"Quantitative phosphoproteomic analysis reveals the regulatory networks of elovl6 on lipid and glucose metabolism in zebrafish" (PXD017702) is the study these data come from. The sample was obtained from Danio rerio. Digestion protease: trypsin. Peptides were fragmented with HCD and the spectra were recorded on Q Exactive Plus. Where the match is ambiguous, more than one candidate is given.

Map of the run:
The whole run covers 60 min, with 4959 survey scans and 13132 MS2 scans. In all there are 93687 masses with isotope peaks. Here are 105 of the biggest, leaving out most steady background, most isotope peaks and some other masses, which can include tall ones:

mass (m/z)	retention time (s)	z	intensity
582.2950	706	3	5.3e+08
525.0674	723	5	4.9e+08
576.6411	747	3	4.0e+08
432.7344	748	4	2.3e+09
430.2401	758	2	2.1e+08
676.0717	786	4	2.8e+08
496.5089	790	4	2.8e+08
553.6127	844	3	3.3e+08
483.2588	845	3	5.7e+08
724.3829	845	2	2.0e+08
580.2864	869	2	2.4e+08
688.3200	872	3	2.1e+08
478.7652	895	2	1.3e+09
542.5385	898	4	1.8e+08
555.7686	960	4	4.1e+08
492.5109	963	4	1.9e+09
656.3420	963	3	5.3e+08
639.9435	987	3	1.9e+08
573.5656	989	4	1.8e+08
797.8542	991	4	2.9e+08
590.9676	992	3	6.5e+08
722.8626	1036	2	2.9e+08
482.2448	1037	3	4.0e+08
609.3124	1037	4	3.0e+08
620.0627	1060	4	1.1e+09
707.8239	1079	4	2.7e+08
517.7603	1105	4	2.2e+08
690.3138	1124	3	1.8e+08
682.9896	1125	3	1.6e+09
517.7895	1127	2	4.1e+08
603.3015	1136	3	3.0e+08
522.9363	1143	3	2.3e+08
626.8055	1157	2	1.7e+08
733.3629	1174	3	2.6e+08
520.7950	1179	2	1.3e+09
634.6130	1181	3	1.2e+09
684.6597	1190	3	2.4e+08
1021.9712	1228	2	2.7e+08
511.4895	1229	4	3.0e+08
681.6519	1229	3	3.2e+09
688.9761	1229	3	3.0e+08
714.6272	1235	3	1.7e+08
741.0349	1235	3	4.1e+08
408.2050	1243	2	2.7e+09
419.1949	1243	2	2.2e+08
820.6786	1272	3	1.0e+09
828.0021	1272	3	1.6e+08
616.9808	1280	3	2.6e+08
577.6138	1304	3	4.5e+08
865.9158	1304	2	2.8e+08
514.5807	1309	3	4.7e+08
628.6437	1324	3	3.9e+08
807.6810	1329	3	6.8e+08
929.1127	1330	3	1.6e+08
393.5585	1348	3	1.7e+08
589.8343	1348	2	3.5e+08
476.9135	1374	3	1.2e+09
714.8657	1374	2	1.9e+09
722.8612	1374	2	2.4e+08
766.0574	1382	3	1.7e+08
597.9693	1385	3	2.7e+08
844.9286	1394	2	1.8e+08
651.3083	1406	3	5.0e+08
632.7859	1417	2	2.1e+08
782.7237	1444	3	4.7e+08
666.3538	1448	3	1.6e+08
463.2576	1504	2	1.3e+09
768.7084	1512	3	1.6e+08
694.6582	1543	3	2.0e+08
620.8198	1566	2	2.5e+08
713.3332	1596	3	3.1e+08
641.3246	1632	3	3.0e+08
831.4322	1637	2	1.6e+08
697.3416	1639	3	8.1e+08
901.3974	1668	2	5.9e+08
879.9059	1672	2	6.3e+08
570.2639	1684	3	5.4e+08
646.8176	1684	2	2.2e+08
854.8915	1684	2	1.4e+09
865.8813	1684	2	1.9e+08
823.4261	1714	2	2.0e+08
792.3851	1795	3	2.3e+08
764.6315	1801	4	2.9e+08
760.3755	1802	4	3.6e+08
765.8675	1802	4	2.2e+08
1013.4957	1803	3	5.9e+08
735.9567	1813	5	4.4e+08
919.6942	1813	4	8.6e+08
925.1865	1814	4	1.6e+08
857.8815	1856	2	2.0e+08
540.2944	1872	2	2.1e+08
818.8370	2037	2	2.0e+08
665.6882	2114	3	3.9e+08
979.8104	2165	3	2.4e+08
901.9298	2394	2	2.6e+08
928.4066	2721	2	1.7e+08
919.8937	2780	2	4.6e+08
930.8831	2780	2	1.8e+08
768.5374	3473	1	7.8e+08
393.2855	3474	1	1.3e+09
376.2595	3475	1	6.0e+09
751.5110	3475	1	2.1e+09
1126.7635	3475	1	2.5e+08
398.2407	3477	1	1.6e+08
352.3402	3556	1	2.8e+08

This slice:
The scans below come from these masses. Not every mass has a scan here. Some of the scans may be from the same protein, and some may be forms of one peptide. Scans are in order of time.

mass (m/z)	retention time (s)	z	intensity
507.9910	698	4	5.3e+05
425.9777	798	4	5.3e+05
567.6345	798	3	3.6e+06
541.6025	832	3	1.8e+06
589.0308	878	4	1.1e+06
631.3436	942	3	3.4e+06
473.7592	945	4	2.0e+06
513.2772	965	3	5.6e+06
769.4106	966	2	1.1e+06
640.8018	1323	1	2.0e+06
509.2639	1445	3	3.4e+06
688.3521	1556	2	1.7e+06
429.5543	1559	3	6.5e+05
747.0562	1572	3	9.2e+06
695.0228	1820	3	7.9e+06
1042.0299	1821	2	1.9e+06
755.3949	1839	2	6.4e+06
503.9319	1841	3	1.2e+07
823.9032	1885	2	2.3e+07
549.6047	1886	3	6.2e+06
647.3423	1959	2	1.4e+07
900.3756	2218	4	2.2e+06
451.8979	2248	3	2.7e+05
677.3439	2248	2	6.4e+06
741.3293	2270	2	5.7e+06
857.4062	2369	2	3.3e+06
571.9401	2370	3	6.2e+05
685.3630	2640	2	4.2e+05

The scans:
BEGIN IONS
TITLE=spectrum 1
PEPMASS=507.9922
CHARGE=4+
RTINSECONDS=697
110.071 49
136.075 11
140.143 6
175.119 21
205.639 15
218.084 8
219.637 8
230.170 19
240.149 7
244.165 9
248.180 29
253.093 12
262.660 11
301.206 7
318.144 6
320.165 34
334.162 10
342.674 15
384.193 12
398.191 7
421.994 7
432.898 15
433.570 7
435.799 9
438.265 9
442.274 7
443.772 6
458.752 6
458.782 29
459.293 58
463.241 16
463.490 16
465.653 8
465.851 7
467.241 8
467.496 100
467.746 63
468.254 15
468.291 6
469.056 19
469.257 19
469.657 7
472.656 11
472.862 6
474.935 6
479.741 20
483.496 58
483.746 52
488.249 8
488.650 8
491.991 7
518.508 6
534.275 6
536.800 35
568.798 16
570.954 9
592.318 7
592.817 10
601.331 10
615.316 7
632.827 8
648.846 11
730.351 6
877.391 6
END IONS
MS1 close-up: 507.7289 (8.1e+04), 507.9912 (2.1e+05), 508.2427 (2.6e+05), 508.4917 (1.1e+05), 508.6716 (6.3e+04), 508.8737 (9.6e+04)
Fragment matches: precursor-H3PO4^4+ = 483.496 | precursor-H3PO4^4+ isotope = 483.746 | H immonium = 110.071 | y8-CH4SO^2+ = 536.800 | y1 = 175.119 | whole tag = 230.170 | y8^2+ = 568.798 | b8-H3PO4^2+ = 648.846 | b4-H3PO4^2+ = 334.162 | b2 = 438.265 | b2^2+ = 219.637 | y9^2+ = 632.827 | b1 = 301.206 | precursor-CH4SO^4+ = 491.991 | b5-H3PO4^2+ = 398.191 | y5^2+ = 318.144
Sequence: (tmt)-AHS(ph)C(cam)QGSK(tmt)PM(ox)SER, 0.35

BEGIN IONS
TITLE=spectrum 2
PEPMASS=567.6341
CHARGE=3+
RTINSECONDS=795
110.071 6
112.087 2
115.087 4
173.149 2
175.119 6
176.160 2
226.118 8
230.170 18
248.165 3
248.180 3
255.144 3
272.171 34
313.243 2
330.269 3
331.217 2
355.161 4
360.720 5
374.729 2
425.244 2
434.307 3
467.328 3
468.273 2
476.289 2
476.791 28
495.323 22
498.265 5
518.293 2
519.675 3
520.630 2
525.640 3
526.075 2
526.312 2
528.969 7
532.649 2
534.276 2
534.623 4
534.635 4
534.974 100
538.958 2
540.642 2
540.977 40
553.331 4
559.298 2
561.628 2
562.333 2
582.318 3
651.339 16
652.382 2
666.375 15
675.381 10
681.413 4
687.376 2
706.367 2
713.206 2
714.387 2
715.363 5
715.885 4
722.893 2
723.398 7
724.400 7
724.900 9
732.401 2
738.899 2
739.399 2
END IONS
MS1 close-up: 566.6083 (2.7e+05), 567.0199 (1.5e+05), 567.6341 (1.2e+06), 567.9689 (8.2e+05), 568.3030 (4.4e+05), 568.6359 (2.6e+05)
Fragment matches: precursor-H3PO4^3+ = 534.974 | y2 = 272.171 | y6^2+ = 476.791 | whole tag = 230.170 | b4-H3PO4 = 651.339 | b8-H3PO4^2+ = 666.375 | H immonium = 110.071 | y1 = 175.119 | b8^2+ = 715.363 | y4 = 498.265 | b6-H3PO4^2+ = 553.331 | PK(tmt)PE internal = 681.413 | y2-NH3 = 255.144 | b3 = 582.318 | precursor-H2O^3+ = 561.628 | R-NH3 immonium = 112.087 | b2 = 468.273 | b1 = 331.217
Sequence: (tmt)-THNS(ph)PK(tmt)PEPR, 0.99

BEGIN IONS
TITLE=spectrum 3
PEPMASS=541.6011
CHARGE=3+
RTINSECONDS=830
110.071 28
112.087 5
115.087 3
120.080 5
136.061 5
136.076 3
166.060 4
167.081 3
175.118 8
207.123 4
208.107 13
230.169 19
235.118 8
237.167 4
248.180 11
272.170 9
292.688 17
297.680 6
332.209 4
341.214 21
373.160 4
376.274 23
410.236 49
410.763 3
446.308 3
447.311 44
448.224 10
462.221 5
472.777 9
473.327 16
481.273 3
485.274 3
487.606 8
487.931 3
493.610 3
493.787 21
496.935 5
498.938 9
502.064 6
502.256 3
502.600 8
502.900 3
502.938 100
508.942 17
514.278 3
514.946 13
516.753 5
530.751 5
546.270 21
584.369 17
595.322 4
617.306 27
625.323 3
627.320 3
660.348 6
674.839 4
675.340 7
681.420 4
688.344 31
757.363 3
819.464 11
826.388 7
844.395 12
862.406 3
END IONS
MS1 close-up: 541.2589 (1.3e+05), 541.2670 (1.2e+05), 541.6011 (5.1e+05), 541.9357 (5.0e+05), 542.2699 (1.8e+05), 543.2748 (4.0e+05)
Fragment matches: y2 = 447.311 | b5 = 688.344 | H immonium = 110.071 | b4 = 617.306 | y1 = 376.274 | b3 = 546.270 | y4^2+ = 341.214 | whole tag = 230.169 | precursor-H3PO4^3+ = 508.942 | y3^2+ = 292.688 | y3 = 584.369 | b7-H3PO4 = 844.395 | a5 = 660.348 | y8-NH3^2+ = 530.751 | y4 = 681.420 | b6-H2O = 757.363
Sequence: (tmt)-NSDAASS(ph)PHAK(tmt), 0.75; or (tmt)-NSDAAS(ph)SPHAK(tmt), 0.25
These differ only in where the modification sits.

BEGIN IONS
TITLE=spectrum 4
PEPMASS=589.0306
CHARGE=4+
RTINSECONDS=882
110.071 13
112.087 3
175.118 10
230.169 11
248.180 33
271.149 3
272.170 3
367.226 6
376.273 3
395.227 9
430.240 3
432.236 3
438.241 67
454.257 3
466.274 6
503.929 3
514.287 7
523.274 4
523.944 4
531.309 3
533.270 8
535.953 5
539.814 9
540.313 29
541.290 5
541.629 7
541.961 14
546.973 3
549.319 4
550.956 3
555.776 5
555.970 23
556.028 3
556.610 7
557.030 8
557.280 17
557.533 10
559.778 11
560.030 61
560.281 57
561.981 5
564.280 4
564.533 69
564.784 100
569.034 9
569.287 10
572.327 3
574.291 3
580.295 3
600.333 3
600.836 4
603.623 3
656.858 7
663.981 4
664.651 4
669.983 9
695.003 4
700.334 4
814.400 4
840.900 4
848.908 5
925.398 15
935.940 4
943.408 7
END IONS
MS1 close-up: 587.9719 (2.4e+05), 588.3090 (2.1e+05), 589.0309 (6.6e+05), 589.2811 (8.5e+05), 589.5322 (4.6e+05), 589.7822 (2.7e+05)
Fragment matches: no ion series assigned
Sequence: unassigned

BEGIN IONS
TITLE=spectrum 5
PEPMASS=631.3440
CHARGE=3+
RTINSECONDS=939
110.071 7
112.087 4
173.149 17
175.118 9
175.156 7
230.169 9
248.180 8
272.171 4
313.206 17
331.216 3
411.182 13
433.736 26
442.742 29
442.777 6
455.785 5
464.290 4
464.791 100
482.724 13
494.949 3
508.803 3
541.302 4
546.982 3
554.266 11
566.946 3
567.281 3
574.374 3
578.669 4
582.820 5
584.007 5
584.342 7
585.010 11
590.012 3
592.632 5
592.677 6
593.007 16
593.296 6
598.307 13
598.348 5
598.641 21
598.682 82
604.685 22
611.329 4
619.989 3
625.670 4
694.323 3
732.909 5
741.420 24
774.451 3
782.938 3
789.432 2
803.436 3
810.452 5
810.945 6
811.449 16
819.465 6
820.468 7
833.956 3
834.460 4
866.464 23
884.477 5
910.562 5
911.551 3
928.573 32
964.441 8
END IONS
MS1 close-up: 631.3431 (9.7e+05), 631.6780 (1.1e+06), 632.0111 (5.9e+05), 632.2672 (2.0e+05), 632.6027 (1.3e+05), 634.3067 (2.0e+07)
Fragment matches: y6^2+ = 464.791 | precursor-H3PO4^3+ = 598.682 | y6 = 928.573 | b6-H3PO4^2+ = 433.736 | y11^2+ = 741.420 | b6-H3PO4 = 866.464 | b1 = 411.182 | b6^2+ = 482.724 | PGRQD internal = 554.266 | y1 = 175.118 | whole tag = 230.169 | b6 = 964.441 | y11-NH3^2+ = 732.909 | y6-H2O = 910.562 | y6-H2O^2+ = 455.785 | R-NH3 immonium = 112.087 | precursor-NH3^3+ = 625.670 | y2 = 272.171 | y6-NH3 = 911.551
Sequence: (tmt)-T(ph)PGRQDPTK(tmt)TPR, 0.90

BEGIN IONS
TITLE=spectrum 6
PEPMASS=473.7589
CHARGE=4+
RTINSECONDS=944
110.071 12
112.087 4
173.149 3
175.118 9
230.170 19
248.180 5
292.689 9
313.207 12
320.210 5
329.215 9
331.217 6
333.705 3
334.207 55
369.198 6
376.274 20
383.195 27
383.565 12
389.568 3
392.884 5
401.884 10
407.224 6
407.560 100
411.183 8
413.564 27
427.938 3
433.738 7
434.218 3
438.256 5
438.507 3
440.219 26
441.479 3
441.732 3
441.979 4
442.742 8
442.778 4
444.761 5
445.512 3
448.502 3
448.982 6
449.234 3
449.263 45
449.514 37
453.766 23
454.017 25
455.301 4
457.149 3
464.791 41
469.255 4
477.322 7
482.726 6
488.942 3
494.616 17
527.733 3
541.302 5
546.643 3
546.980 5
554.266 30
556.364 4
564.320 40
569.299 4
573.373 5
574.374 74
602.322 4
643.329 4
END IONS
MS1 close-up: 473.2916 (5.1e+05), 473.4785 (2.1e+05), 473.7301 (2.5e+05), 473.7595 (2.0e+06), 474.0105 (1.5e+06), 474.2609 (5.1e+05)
Fragment matches: y3 = 574.374 | b4-H3PO4^2+ = 334.207 | precursor-H3PO4^4+ = 449.263 | y8^2+ = 564.320 | precursor-H3PO4^4+ isotope = 449.514 | PGRQD internal = 554.266 | b4^2+ = 383.195 | b9^3+ = 440.219 | y1 = 376.274 | whole tag = 230.170 | b3^2+ = 292.689 | y2 = 477.322 | b1 = 331.217 | precursor-H2O^4+ = 469.255 | y3-H2O = 556.364 | R-NH3 immonium = 112.087
Sequence: (tmt)-TPRT(ph)PGRQDPTK(tmt), 0.80; or (tmt)-T(ph)PRTPGRQDPTK(tmt), 0.05
These differ only in where the modification sits.

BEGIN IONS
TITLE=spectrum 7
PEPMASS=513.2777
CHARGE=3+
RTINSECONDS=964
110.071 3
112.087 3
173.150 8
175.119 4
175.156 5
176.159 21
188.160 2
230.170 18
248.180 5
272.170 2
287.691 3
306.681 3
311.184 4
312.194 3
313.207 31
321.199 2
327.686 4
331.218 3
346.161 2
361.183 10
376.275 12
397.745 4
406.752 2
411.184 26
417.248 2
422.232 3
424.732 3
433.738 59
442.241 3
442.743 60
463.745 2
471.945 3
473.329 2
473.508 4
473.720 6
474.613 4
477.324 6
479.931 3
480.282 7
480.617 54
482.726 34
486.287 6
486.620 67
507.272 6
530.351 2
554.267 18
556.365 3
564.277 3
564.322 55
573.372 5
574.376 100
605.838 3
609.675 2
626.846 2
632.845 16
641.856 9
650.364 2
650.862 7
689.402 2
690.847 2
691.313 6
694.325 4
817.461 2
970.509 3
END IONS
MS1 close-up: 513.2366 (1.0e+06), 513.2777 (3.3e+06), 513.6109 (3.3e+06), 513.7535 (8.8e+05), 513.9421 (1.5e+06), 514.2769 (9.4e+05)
Compared with scan 5, this peptide measures about 354.20 Da lighter. The peaks in common include scan 5's b1 and b6^2+. Moved by the same mass, divided by the ion's charge: that scan's y6 to 574.376 (y3 here), y6^2+ to 287.691 (y3^2+ here), y11^2+ to 564.322 (y8^2+ here).
Fragment matches: y3 = 574.376 | b6-H3PO4^2+ = 433.738 | y8^2+ = 564.322 | precursor-H3PO4^3+ = 480.617 | b6^2+ = 482.726 | b1 = 411.184 | PGRQD internal = 554.267 | whole tag = 230.170 | y1 = 376.275 | b4^2+ = 361.183 | precursor-H2O^3+ = 507.272 | y2 = 477.324 | b6-H2O^2+ = 473.720 | PGR internal = 311.184 | y3^2+ = 287.691 | b4-H3PO4^2+ = 312.194 | y3-H2O = 556.365 | R-NH3 immonium = 112.087 | y5 = 817.461 | y4 = 689.402
Sequence: (tmt)-T(ph)PGRQDPTK(tmt), 0.99

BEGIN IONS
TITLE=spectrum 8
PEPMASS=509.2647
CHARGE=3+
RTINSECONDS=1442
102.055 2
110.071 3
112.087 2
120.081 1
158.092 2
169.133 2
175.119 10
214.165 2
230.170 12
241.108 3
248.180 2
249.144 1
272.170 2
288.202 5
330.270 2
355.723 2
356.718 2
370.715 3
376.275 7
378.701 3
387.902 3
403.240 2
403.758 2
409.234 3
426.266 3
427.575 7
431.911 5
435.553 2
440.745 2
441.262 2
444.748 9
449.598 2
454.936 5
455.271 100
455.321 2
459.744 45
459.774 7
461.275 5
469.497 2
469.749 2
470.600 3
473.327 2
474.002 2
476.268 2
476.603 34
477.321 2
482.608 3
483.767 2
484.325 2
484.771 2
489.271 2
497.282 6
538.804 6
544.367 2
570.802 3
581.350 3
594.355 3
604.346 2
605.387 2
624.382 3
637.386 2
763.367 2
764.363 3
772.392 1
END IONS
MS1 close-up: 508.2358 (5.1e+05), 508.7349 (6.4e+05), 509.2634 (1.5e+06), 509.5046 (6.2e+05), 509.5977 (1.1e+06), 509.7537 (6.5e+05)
Fragment matches: precursor-H3PO4^3+ = 476.603 | whole tag = 230.170 | y1 = 175.119 | y2 = 288.202 | b4-NH3 = 594.355 | b5^2+ = 370.715 | b2-NH3 = 426.266 | b9-H3PO4^2+ = 570.802 | y1-NH3 = 158.092 | R-NH3 immonium = 112.087 | E immonium = 102.055 | y4-H3PO4 = 484.325
Sequence: (tmt)-RGPAEGM(ox)LT(ph)LR, 0.55

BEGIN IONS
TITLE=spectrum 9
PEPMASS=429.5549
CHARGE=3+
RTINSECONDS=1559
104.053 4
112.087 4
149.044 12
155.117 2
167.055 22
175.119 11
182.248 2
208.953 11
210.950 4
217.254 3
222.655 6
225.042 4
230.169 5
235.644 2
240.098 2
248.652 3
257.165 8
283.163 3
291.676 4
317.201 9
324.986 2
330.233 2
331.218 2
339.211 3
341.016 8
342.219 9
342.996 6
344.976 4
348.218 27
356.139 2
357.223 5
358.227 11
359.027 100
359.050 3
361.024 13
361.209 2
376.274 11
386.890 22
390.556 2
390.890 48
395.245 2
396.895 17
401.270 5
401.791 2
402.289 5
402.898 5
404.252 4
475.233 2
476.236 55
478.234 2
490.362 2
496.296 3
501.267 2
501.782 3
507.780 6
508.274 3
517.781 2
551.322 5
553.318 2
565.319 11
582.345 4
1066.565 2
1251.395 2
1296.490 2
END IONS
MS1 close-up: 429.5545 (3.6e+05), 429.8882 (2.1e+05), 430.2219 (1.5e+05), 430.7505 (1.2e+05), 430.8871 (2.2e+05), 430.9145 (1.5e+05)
Fragment matches: b2 = 476.236 | precursor-H3PO4^3+ = 396.895 | y1 = 175.119 | y4-H3PO4^2+ = 257.165 | y3^2+ = 222.655 | b7-H3PO4^2+ = 507.780 | whole tag = 230.169 | y6-H3PO4^2+ = 357.223 | R-NH3 immonium = 112.087 | M immonium = 104.053 | b1 = 361.209 | y2 = 331.218
Sequence: (tmt)-MDISS(ph)IRR, 0.60

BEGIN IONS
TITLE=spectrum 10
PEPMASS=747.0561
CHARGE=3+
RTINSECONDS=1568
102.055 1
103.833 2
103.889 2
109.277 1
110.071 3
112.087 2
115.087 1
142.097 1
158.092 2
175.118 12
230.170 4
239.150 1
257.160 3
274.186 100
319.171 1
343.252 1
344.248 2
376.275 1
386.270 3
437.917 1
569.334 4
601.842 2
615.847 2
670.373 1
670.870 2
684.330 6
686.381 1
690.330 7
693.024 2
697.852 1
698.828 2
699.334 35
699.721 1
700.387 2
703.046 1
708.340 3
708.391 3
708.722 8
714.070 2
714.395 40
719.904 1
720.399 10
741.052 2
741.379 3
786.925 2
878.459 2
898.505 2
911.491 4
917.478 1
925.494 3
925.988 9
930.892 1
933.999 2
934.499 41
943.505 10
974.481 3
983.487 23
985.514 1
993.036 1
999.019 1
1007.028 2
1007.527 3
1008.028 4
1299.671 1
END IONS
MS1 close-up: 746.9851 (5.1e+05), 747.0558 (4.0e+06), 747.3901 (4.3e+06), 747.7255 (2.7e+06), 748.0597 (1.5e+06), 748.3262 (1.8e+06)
Fragment matches: y2 = 274.186 | b15-H3PO4^2+ = 934.499 | precursor-H3PO4^3+ = 714.395 | b15^2+ = 983.487 | y1 = 175.118 | b3-H3PO4 = 569.334 | y8 = 911.491 | whole tag = 230.170 | precursor-NH3^3+ = 741.379 | y2-NH3 = 257.160 | b1 = 386.270 | b15-H2O^2+ = 974.481 | y14^2+ = 786.925 | precursor-H2O^3+ = 741.052 | R-NH3 immonium = 112.087 | y1-NH3 = 158.092 | y16-H3PO4^2+ = 878.459 | b9-H3PO4^2+ = 615.847 | y6 = 686.381
Sequence: (tmt)-RNS(ph)SFTAVRPQPVTDVR, 0.80; or (tmt)-RNSS(ph)FTAVRPQPVTDVR, 0.05
These differ only in where the modification sits.

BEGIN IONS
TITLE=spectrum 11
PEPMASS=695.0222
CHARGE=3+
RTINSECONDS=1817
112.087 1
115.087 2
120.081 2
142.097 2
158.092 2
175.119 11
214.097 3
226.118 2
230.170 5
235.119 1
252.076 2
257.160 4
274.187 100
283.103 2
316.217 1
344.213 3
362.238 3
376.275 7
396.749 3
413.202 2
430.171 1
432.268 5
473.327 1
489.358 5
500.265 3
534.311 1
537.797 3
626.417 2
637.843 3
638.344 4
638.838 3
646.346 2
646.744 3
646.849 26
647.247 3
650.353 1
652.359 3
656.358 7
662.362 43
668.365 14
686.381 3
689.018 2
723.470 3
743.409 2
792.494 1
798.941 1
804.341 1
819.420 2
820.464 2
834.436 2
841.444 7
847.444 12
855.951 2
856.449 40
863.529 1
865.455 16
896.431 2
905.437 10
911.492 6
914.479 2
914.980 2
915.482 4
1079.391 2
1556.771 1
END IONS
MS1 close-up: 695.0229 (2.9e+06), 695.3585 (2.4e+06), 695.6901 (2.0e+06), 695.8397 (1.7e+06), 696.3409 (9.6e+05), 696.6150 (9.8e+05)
Fragment matches: y2 = 274.187 | precursor-H3PO4^3+ = 662.362 | b14-H3PO4^2+ = 856.449 | y6-H2O = 668.365 | y1 = 175.119 | b14^2+ = 905.437 | y8 = 911.492 | whole tag = 230.170 | y2-NH3 = 257.160 | b1 = 344.213 | b3-H3PO4 = 500.265 | y6 = 686.381 | b8-H3PO4^2+ = 537.797 | b14-H2O^2+ = 896.431 | y13^2+ = 743.409 | y1-NH3 = 158.092 | F immonium = 120.081 | PQ internal = 226.118 | precursor-H2O^3+ = 689.018 | b6-H3PO4 = 819.420 | PVTD internal = 413.202 | R-NH3 immonium = 112.087 | b13-H3PO4^2+ = 798.941 | a1 = 316.217 | b10-H3PO4^2+ = 650.353
Sequence: (tmt)-NSS(ph)FTAVRPQPVTDVR, 0.50; or (tmt)-NS(ph)SFTAVRPQPVTDVR, 0.45
These differ only in where the modification sits.

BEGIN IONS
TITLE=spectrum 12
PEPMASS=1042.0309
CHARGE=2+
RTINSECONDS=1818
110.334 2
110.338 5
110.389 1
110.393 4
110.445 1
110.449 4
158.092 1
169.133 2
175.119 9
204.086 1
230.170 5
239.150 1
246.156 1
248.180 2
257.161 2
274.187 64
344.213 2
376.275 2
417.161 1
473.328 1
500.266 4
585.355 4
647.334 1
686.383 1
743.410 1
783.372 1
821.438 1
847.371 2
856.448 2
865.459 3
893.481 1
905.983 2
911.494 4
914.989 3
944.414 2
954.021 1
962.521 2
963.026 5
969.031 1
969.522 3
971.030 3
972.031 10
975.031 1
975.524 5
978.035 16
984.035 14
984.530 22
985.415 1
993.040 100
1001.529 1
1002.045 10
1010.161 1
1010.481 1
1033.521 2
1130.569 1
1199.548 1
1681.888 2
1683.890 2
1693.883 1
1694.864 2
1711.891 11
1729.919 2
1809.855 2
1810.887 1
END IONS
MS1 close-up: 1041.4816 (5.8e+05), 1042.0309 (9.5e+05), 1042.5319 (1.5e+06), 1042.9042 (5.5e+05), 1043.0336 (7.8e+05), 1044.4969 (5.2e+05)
Fragment matches: precursor-H3PO4^2+ = 993.040 | y2 = 274.187 | b14-H3PO4 = 1711.891 | y1 = 175.119 | whole tag = 230.170 | y8 = 911.494 | b3-H3PO4 = 500.266 | b14-H3PO4^2+ = 856.448 | b1 = 344.213 | precursor-NH3^2+ = 1033.521 | b15-H3PO4^2+ = 905.983 | b14 = 1809.855 | y2-NH3 = 257.161 | y13^2+ = 743.410 | y6 = 686.383 | b4-H3PO4 = 647.334 | y15-H3PO4^2+ = 821.438 | y1-NH3 = 158.092 | y8-H2O = 893.481
Sequence: (tmt)-NSS(ph)FTAVRPQPVTDVR, 0.50; or (tmt)-NS(ph)SFTAVRPQPVTDVR, 0.45
These differ only in where the modification sits.

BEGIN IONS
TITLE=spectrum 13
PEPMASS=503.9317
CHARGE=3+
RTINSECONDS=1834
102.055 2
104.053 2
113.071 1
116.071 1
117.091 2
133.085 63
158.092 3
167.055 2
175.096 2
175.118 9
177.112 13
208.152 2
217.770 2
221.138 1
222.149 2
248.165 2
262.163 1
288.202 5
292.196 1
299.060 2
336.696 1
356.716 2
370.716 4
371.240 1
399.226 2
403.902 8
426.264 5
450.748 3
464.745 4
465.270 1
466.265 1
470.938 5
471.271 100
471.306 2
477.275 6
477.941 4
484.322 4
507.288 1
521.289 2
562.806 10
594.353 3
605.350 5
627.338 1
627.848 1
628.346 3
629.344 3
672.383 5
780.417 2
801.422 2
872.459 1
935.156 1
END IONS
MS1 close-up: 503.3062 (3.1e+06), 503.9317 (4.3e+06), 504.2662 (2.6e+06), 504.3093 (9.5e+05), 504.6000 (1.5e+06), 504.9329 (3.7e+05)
Fragment matches: precursor-H3PO4^3+ = 471.271 | b9-H3PO4^2+ = 562.806 | y1 = 175.118 | y2 = 288.202 | y6-H3PO4 = 672.383 | b2-NH3 = 426.264 | b7^2+ = 464.745 | b5^2+ = 370.716 | y4-H3PO4 = 484.322 | b4-NH3 = 594.353 | y1-NH3 = 158.092 | y7-H3PO4 = 801.422 | M immonium = 104.053 | b8^2+ = 521.289 | b6^2+ = 399.226 | b6-NH3 = 780.417 | b2^2+ = 222.149 | E immonium = 102.055 | b3-NH3^2+ = 262.163 | y6-H3PO4^2+ = 336.696 | y8-H3PO4 = 872.459 | y3-H3PO4 = 371.240
Sequence: (tmt)-RGPAEGMLT(ph)LR, 0.99

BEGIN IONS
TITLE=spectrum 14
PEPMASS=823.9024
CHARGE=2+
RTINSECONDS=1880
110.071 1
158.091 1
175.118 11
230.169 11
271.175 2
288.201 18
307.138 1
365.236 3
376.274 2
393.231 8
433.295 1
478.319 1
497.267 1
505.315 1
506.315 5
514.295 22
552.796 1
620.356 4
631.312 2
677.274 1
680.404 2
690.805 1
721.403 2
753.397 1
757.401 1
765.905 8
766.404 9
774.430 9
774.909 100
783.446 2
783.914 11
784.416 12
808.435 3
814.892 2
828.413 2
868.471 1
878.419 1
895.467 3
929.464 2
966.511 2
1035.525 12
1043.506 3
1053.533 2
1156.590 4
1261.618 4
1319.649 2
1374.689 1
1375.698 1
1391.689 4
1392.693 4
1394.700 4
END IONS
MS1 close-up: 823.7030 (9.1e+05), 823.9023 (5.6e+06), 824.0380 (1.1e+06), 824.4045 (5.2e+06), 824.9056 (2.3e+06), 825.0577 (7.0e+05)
Fragment matches: precursor-H3PO4^2+ = 774.909 | y4 = 514.295 | y2 = 288.201 | b8-H3PO4 = 1035.525 | whole tag = 230.169 | y1 = 175.118 | b1 = 393.231 | b2 = 506.315 | b3 = 620.356 | y11-H3PO4 = 1156.590 | b10-H3PO4 = 1261.618 | a1 = 365.236 | y10-H3PO4 = 1043.506 | b6 = 895.467 | b5 = 808.435 | b4 = 721.403 | precursor-H2O^2+ = 814.892 | y2-NH3 = 271.175 | y9-H3PO4 = 929.464 | b7 = 966.511 | y8-H3PO4 = 828.413 | y4-NH3 = 497.267 | a2 = 478.319 | y1-NH3 = 158.091
Sequence: (tmt)-YLNTSSAS(ph)PELR, 0.99

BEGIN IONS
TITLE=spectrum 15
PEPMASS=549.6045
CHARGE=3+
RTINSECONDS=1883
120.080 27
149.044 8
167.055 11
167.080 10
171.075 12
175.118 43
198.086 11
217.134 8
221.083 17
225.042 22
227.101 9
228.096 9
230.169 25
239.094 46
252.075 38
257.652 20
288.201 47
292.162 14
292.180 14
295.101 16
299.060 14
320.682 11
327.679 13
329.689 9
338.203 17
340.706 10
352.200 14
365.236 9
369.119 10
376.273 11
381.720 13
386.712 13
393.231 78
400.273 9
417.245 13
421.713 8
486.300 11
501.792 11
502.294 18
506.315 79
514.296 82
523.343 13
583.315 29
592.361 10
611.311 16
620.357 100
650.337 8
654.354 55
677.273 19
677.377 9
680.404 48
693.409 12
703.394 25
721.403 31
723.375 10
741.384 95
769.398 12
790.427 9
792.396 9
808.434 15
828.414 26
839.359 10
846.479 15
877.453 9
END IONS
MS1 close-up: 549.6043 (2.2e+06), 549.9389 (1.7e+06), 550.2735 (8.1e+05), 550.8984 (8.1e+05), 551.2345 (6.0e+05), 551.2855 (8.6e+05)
The same neutral mass as scan 14, at another charge and at about the same time. Recurring here: scan 14's b1, b2, b3, b4, b5, y1, y2 and y4.
Fragment matches: b3 = 620.357 | y7-H3PO4 = 741.384 | y4 = 514.296 | b2 = 506.315 | b1 = 393.231 | y6-H3PO4 = 654.354 | y2 = 288.201 | y1 = 175.118 | b4 = 721.403 | y5-H3PO4 = 583.315 | y8-H3PO4 = 828.414 | b4-H2O = 703.394 | whole tag = 230.169 | y4^2+ = 257.652 | b5 = 808.434 | y5-H3PO4^2+ = 292.162 | y6-H3PO4^2+ = 327.679 | y3 = 417.245 | a4 = 693.409 | y7 = 839.359 | a3 = 592.361 | b5-H2O = 790.427 | b6-H2O = 877.453 | a1 = 365.236 | PE internal = 227.101
Sequence: (tmt)-YLNTSSAS(ph)PELR, 0.99

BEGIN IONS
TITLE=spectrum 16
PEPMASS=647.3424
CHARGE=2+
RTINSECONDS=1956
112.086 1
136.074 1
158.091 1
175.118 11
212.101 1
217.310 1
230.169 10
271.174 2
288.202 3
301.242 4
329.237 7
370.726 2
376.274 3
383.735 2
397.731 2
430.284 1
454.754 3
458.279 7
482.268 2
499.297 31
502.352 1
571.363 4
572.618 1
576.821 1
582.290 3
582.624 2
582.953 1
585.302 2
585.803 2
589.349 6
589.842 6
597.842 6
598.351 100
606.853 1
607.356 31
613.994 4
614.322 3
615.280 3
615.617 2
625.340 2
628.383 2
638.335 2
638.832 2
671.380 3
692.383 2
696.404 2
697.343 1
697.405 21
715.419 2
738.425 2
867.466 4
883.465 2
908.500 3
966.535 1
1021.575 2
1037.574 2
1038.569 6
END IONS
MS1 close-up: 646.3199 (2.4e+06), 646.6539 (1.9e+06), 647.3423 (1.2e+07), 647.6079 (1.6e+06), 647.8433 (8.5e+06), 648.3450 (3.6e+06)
Fragment matches: precursor-H3PO4^2+ = 598.351 | y4 = 499.297 | b5-H3PO4 = 697.405 | y1 = 175.118 | whole tag = 230.169 | b2 = 458.279 | b1 = 329.237 | b3 = 571.363 | y8-H3PO4 = 867.466 | a1 = 301.242 | y2 = 288.202 | b7-H3PO4 = 908.500 | y6-H3PO4 = 625.340 | y4-NH3 = 482.268 | b4 = 628.383 | precursor-NH3^2+ = 638.832 | y7-H3PO4 = 738.425 | precursor-H2O^2+ = 638.335 | b8-H3PO4 = 1021.575 | y2-NH3 = 271.174 | a2 = 430.284 | PN internal = 212.101 | y1-NH3 = 158.091 | R-NH3 immonium = 112.086
Sequence: (tmt)-VEIGS(ph)PNLR, 0.99

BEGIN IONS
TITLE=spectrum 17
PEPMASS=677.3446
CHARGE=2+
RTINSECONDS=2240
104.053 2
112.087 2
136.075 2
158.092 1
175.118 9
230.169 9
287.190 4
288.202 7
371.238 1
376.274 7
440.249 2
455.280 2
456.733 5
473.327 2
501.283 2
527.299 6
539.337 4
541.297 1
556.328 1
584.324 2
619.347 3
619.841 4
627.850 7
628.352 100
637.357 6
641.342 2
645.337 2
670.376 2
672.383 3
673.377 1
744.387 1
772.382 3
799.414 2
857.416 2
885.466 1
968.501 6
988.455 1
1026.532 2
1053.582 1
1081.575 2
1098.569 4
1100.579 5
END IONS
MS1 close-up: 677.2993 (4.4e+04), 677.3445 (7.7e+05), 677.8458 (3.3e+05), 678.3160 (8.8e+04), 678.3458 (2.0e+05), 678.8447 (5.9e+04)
Fragment matches: precursor-H3PO4^2+ = 628.352 | y1 = 175.118 | whole tag = 230.169 | y2 = 288.202 | b8-H3PO4 = 968.501 | b1 = 287.190 | b6 = 772.382 | y6-H3PO4 = 672.383 | b4 = 584.324 | M immonium = 104.053 | b5 = 641.342 | R-NH3 immonium = 112.087 | b3 = 455.280 | a6 = 744.387 | b7 = 885.466 | y1-NH3 = 158.092 | y3-H3PO4 = 371.238 | a4 = 556.328
Sequence: (tmt)-GPAEGMLT(ph)LR, 0.99

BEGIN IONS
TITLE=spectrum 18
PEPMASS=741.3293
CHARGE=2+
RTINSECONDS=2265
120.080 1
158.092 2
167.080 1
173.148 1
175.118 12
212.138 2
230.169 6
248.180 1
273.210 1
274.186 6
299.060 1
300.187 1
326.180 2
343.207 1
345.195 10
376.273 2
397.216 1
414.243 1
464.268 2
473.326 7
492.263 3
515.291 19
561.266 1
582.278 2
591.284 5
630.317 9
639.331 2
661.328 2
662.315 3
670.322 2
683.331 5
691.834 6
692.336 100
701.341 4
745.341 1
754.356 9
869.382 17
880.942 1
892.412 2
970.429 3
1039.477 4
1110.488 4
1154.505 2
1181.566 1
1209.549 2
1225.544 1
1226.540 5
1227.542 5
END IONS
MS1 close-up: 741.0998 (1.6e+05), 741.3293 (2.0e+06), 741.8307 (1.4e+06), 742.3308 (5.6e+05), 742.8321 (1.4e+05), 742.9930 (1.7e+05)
Fragment matches: precursor-H3PO4^2+ = 692.336 | y5-H3PO4 = 515.291 | b5 = 869.382 | y1 = 175.118 | b1 = 345.195 | b4 = 754.356 | y6-H3PO4 = 630.317 | y2 = 274.186 | whole tag = 230.169 | y9-H3PO4 = 1039.477 | b8-H3PO4 = 1110.488 | b6 = 970.429 | b2 = 492.263 | b3 = 639.331 | y1-NH3 = 158.092 | b9-H3PO4 = 1209.549 | y8-H3PO4 = 892.412 | a2 = 464.268 | y7-H3PO4 = 745.341 | y4-H3PO4 = 414.243 | F immonium = 120.080 | y3-H3PO4 = 343.207
Sequence: (tmt)-DFFDDTAS(ph)VR, 0.99

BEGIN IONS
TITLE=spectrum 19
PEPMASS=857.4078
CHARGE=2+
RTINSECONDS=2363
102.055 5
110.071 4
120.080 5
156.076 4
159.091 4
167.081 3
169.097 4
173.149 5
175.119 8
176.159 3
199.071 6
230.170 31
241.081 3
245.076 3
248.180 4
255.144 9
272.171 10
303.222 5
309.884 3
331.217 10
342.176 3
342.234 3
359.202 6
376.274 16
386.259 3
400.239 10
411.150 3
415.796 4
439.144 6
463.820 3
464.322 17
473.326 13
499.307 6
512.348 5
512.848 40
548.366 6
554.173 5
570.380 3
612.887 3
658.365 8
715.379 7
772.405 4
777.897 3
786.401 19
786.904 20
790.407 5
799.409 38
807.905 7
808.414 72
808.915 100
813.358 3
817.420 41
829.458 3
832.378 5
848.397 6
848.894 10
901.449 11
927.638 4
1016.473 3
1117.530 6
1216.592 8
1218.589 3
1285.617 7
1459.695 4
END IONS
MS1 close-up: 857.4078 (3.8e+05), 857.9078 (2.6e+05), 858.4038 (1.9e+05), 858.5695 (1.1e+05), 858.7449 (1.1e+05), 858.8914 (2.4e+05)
Fragment matches: precursor-H3PO4^2+ isotope = 808.915 | precursor-H3PO4^2+ = 808.414 | whole tag = 230.170 | y7 = 901.449 | precursor-NH3^2+ = 848.894 | y2 = 272.171 | b1 = 331.217 | b2-H3PO4 = 400.239 | y2-NH3 = 255.144 | y10 = 1216.592 | y5 = 658.365 | y1 = 175.119 | b5-H3PO4 = 715.379 | y11-H3PO4 = 1285.617 | b3-H3PO4 = 499.307 | y9 = 1117.530 | precursor-H2O^2+ = 848.397 | y3 = 359.202 | a1 = 303.222 | E immonium = 102.055 | y6 = 772.405 | W immonium = 159.091 | y3-NH3 = 342.176 | y8 = 1016.473 | b5 = 813.358
Sequence: (tmt)-TS(ph)VTDENWLSPR, 0.99

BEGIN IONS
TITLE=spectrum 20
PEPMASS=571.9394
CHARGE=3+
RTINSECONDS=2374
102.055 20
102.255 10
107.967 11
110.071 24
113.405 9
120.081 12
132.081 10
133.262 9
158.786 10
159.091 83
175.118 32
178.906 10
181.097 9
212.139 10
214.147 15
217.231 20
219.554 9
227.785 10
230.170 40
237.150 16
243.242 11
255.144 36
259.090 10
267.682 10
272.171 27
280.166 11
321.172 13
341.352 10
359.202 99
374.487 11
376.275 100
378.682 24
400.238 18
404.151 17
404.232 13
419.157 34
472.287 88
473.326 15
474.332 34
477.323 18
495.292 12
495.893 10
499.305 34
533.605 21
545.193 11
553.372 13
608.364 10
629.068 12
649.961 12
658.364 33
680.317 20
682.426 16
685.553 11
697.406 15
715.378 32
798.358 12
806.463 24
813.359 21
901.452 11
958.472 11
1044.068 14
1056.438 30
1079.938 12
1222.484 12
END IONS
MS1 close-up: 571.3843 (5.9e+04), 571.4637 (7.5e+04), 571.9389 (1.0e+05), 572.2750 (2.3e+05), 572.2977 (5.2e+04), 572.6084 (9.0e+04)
Same neutral mass as scan 19, at another charge and at about the same time. Shared peaks include scan 19's b5, y1, y2, y3, y5 and y7.
Fragment matches: y3 = 359.202 | y4 = 472.287 | W immonium = 159.091 | whole tag = 230.170 | y2-NH3 = 255.144 | b3-H3PO4 = 499.305 | y5 = 658.364 | b5-H3PO4 = 715.378 | y1 = 175.118 | b7 = 1056.438 | y2 = 272.171 | b5 = 813.359 | E immonium = 102.055 | b4-H2O = 680.317 | b2-H3PO4 = 400.238 | y5-NH3^2+ = 321.172 | y7 = 901.452 | b7-H3PO4 = 958.472 | DENW internal = 545.193
Sequence: (tmt)-TS(ph)VTDENWLSPR, 0.65; or (tmt)-T(ph)SVTDENWLSPR, 0.30
These differ only in where the modification sits.

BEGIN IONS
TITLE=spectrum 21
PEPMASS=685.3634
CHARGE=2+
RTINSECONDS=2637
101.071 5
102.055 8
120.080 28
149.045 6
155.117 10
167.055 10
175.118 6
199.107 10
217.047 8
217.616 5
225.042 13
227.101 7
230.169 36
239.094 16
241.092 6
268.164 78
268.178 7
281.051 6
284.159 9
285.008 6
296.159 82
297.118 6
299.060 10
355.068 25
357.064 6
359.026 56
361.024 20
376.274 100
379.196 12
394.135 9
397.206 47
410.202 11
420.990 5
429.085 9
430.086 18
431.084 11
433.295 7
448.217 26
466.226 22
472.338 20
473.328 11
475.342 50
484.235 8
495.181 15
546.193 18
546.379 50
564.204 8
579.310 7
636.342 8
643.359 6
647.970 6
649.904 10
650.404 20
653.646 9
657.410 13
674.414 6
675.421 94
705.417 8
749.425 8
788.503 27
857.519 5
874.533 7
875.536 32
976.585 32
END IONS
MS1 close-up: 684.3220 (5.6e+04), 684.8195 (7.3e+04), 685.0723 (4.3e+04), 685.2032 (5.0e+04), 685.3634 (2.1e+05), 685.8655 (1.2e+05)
Fragment matches: y1 = 376.274 | y4 = 675.421 | b3-H3PO4 = 296.159 | y2 = 475.342 | y3 = 546.379 | b4-H3PO4 = 397.206 | whole tag = 230.169 | y7 = 976.585 | y6 = 875.536 | y5 = 788.503 | b4 = 495.181 | y4-H2O = 657.410 | b3 = 394.135 | E immonium = 102.055 | b5-H3PO4 = 484.235 | b5-H2O = 564.204 | b2 = 281.051 | y6-H2O = 857.519
Sequence: (ac)-AS(ph)ITSIEAVK(tmt), 0.99

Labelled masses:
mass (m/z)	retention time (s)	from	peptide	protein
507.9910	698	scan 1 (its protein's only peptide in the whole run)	(tmt)-AHS(ph)C(cam)QGSK(tmt)PM(ox)SER (only a guess)	nckipsd, if the peptide is right (rests on one peptide)
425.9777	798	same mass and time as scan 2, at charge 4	(tmt)-THNS(ph)PK(tmt)PEPR	sh3pxd2a
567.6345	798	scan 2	(tmt)-THNS(ph)PK(tmt)PEPR	sh3pxd2a
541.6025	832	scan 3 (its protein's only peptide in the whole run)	(tmt)-NSDAASS(ph)PHAK(tmt) (site uncertain)	srsf11 (rests on one peptide)
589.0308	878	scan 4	no label	-
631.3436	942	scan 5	(tmt)-T(ph)PGRQDPTK(tmt)TPR	larp1b
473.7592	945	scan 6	(tmt)-TPRT(ph)PGRQDPTK(tmt) (site uncertain)	larp1b
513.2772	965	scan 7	(tmt)-T(ph)PGRQDPTK(tmt)	larp1b
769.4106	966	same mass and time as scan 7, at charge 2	(tmt)-T(ph)PGRQDPTK(tmt)	larp1b
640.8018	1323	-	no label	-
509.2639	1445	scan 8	(tmt)-RGPAEGM(ox)LT(ph)LR (uncertain)	eps8l2, if the peptide is right
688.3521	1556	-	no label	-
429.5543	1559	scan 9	(tmt)-MDISS(ph)IRR (uncertain)	sh3pxd2a, if the peptide is right
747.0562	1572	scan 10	(tmt)-RNS(ph)SFTAVRPQPVTDVR (site uncertain)	sh3pxd2a
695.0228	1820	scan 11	(tmt)-NSS(ph)FTAVRPQPVTDVR (site uncertain)	sh3pxd2a
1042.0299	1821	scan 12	(tmt)-NSS(ph)FTAVRPQPVTDVR (site uncertain)	sh3pxd2a
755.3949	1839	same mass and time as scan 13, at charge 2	(tmt)-RGPAEGMLT(ph)LR	eps8l2
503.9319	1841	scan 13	(tmt)-RGPAEGMLT(ph)LR	eps8l2
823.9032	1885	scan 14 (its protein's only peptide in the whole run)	(tmt)-YLNTSSAS(ph)PELR	sin3ab (rests on one peptide)
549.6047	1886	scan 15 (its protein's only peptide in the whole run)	(tmt)-YLNTSSAS(ph)PELR	sin3ab (rests on one peptide)
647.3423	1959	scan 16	(tmt)-VEIGS(ph)PNLR	sh3pxd2a
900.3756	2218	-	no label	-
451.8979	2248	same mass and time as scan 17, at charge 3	(tmt)-GPAEGMLT(ph)LR	eps8l2
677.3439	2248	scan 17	(tmt)-GPAEGMLT(ph)LR	eps8l2
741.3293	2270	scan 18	(tmt)-DFFDDTAS(ph)VR	larp1b
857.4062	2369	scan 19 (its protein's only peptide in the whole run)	(tmt)-TS(ph)VTDENWLSPR	nfatc3a (rests on one peptide)
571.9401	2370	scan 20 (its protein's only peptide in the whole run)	(tmt)-TS(ph)VTDENWLSPR (site uncertain)	nfatc3a (rests on one peptide)
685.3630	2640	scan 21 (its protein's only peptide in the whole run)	(ac)-AS(ph)ITSIEAVK(tmt)	tpm2 (rests on one peptide)

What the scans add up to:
- Scans 2, 10, 11, 12 and 16: 4 peptides of SH3 and PX domain-containing protein 2A (sh3pxd2a, Q1LYG0). These scans cover residues 414-422, 577-586 and 999-1015 of its 1119 residues. Scan 9 may belong here too.
- Scans 5, 6, 7 and 18: 4 peptides of La ribonucleoprotein 1B (larp1b, F1Q931). These scans cover residues 243-252 and 703-717 of its 1076 residues.
- Scans 13 and 17: 2 peptides of Epidermal growth factor receptor kinase substrate 8-like protein 2 isoform X1 (eps8l2, A0AC58IWP4). These scans cover residues 276-286 of its 670 residues. Scan 8 may belong here too.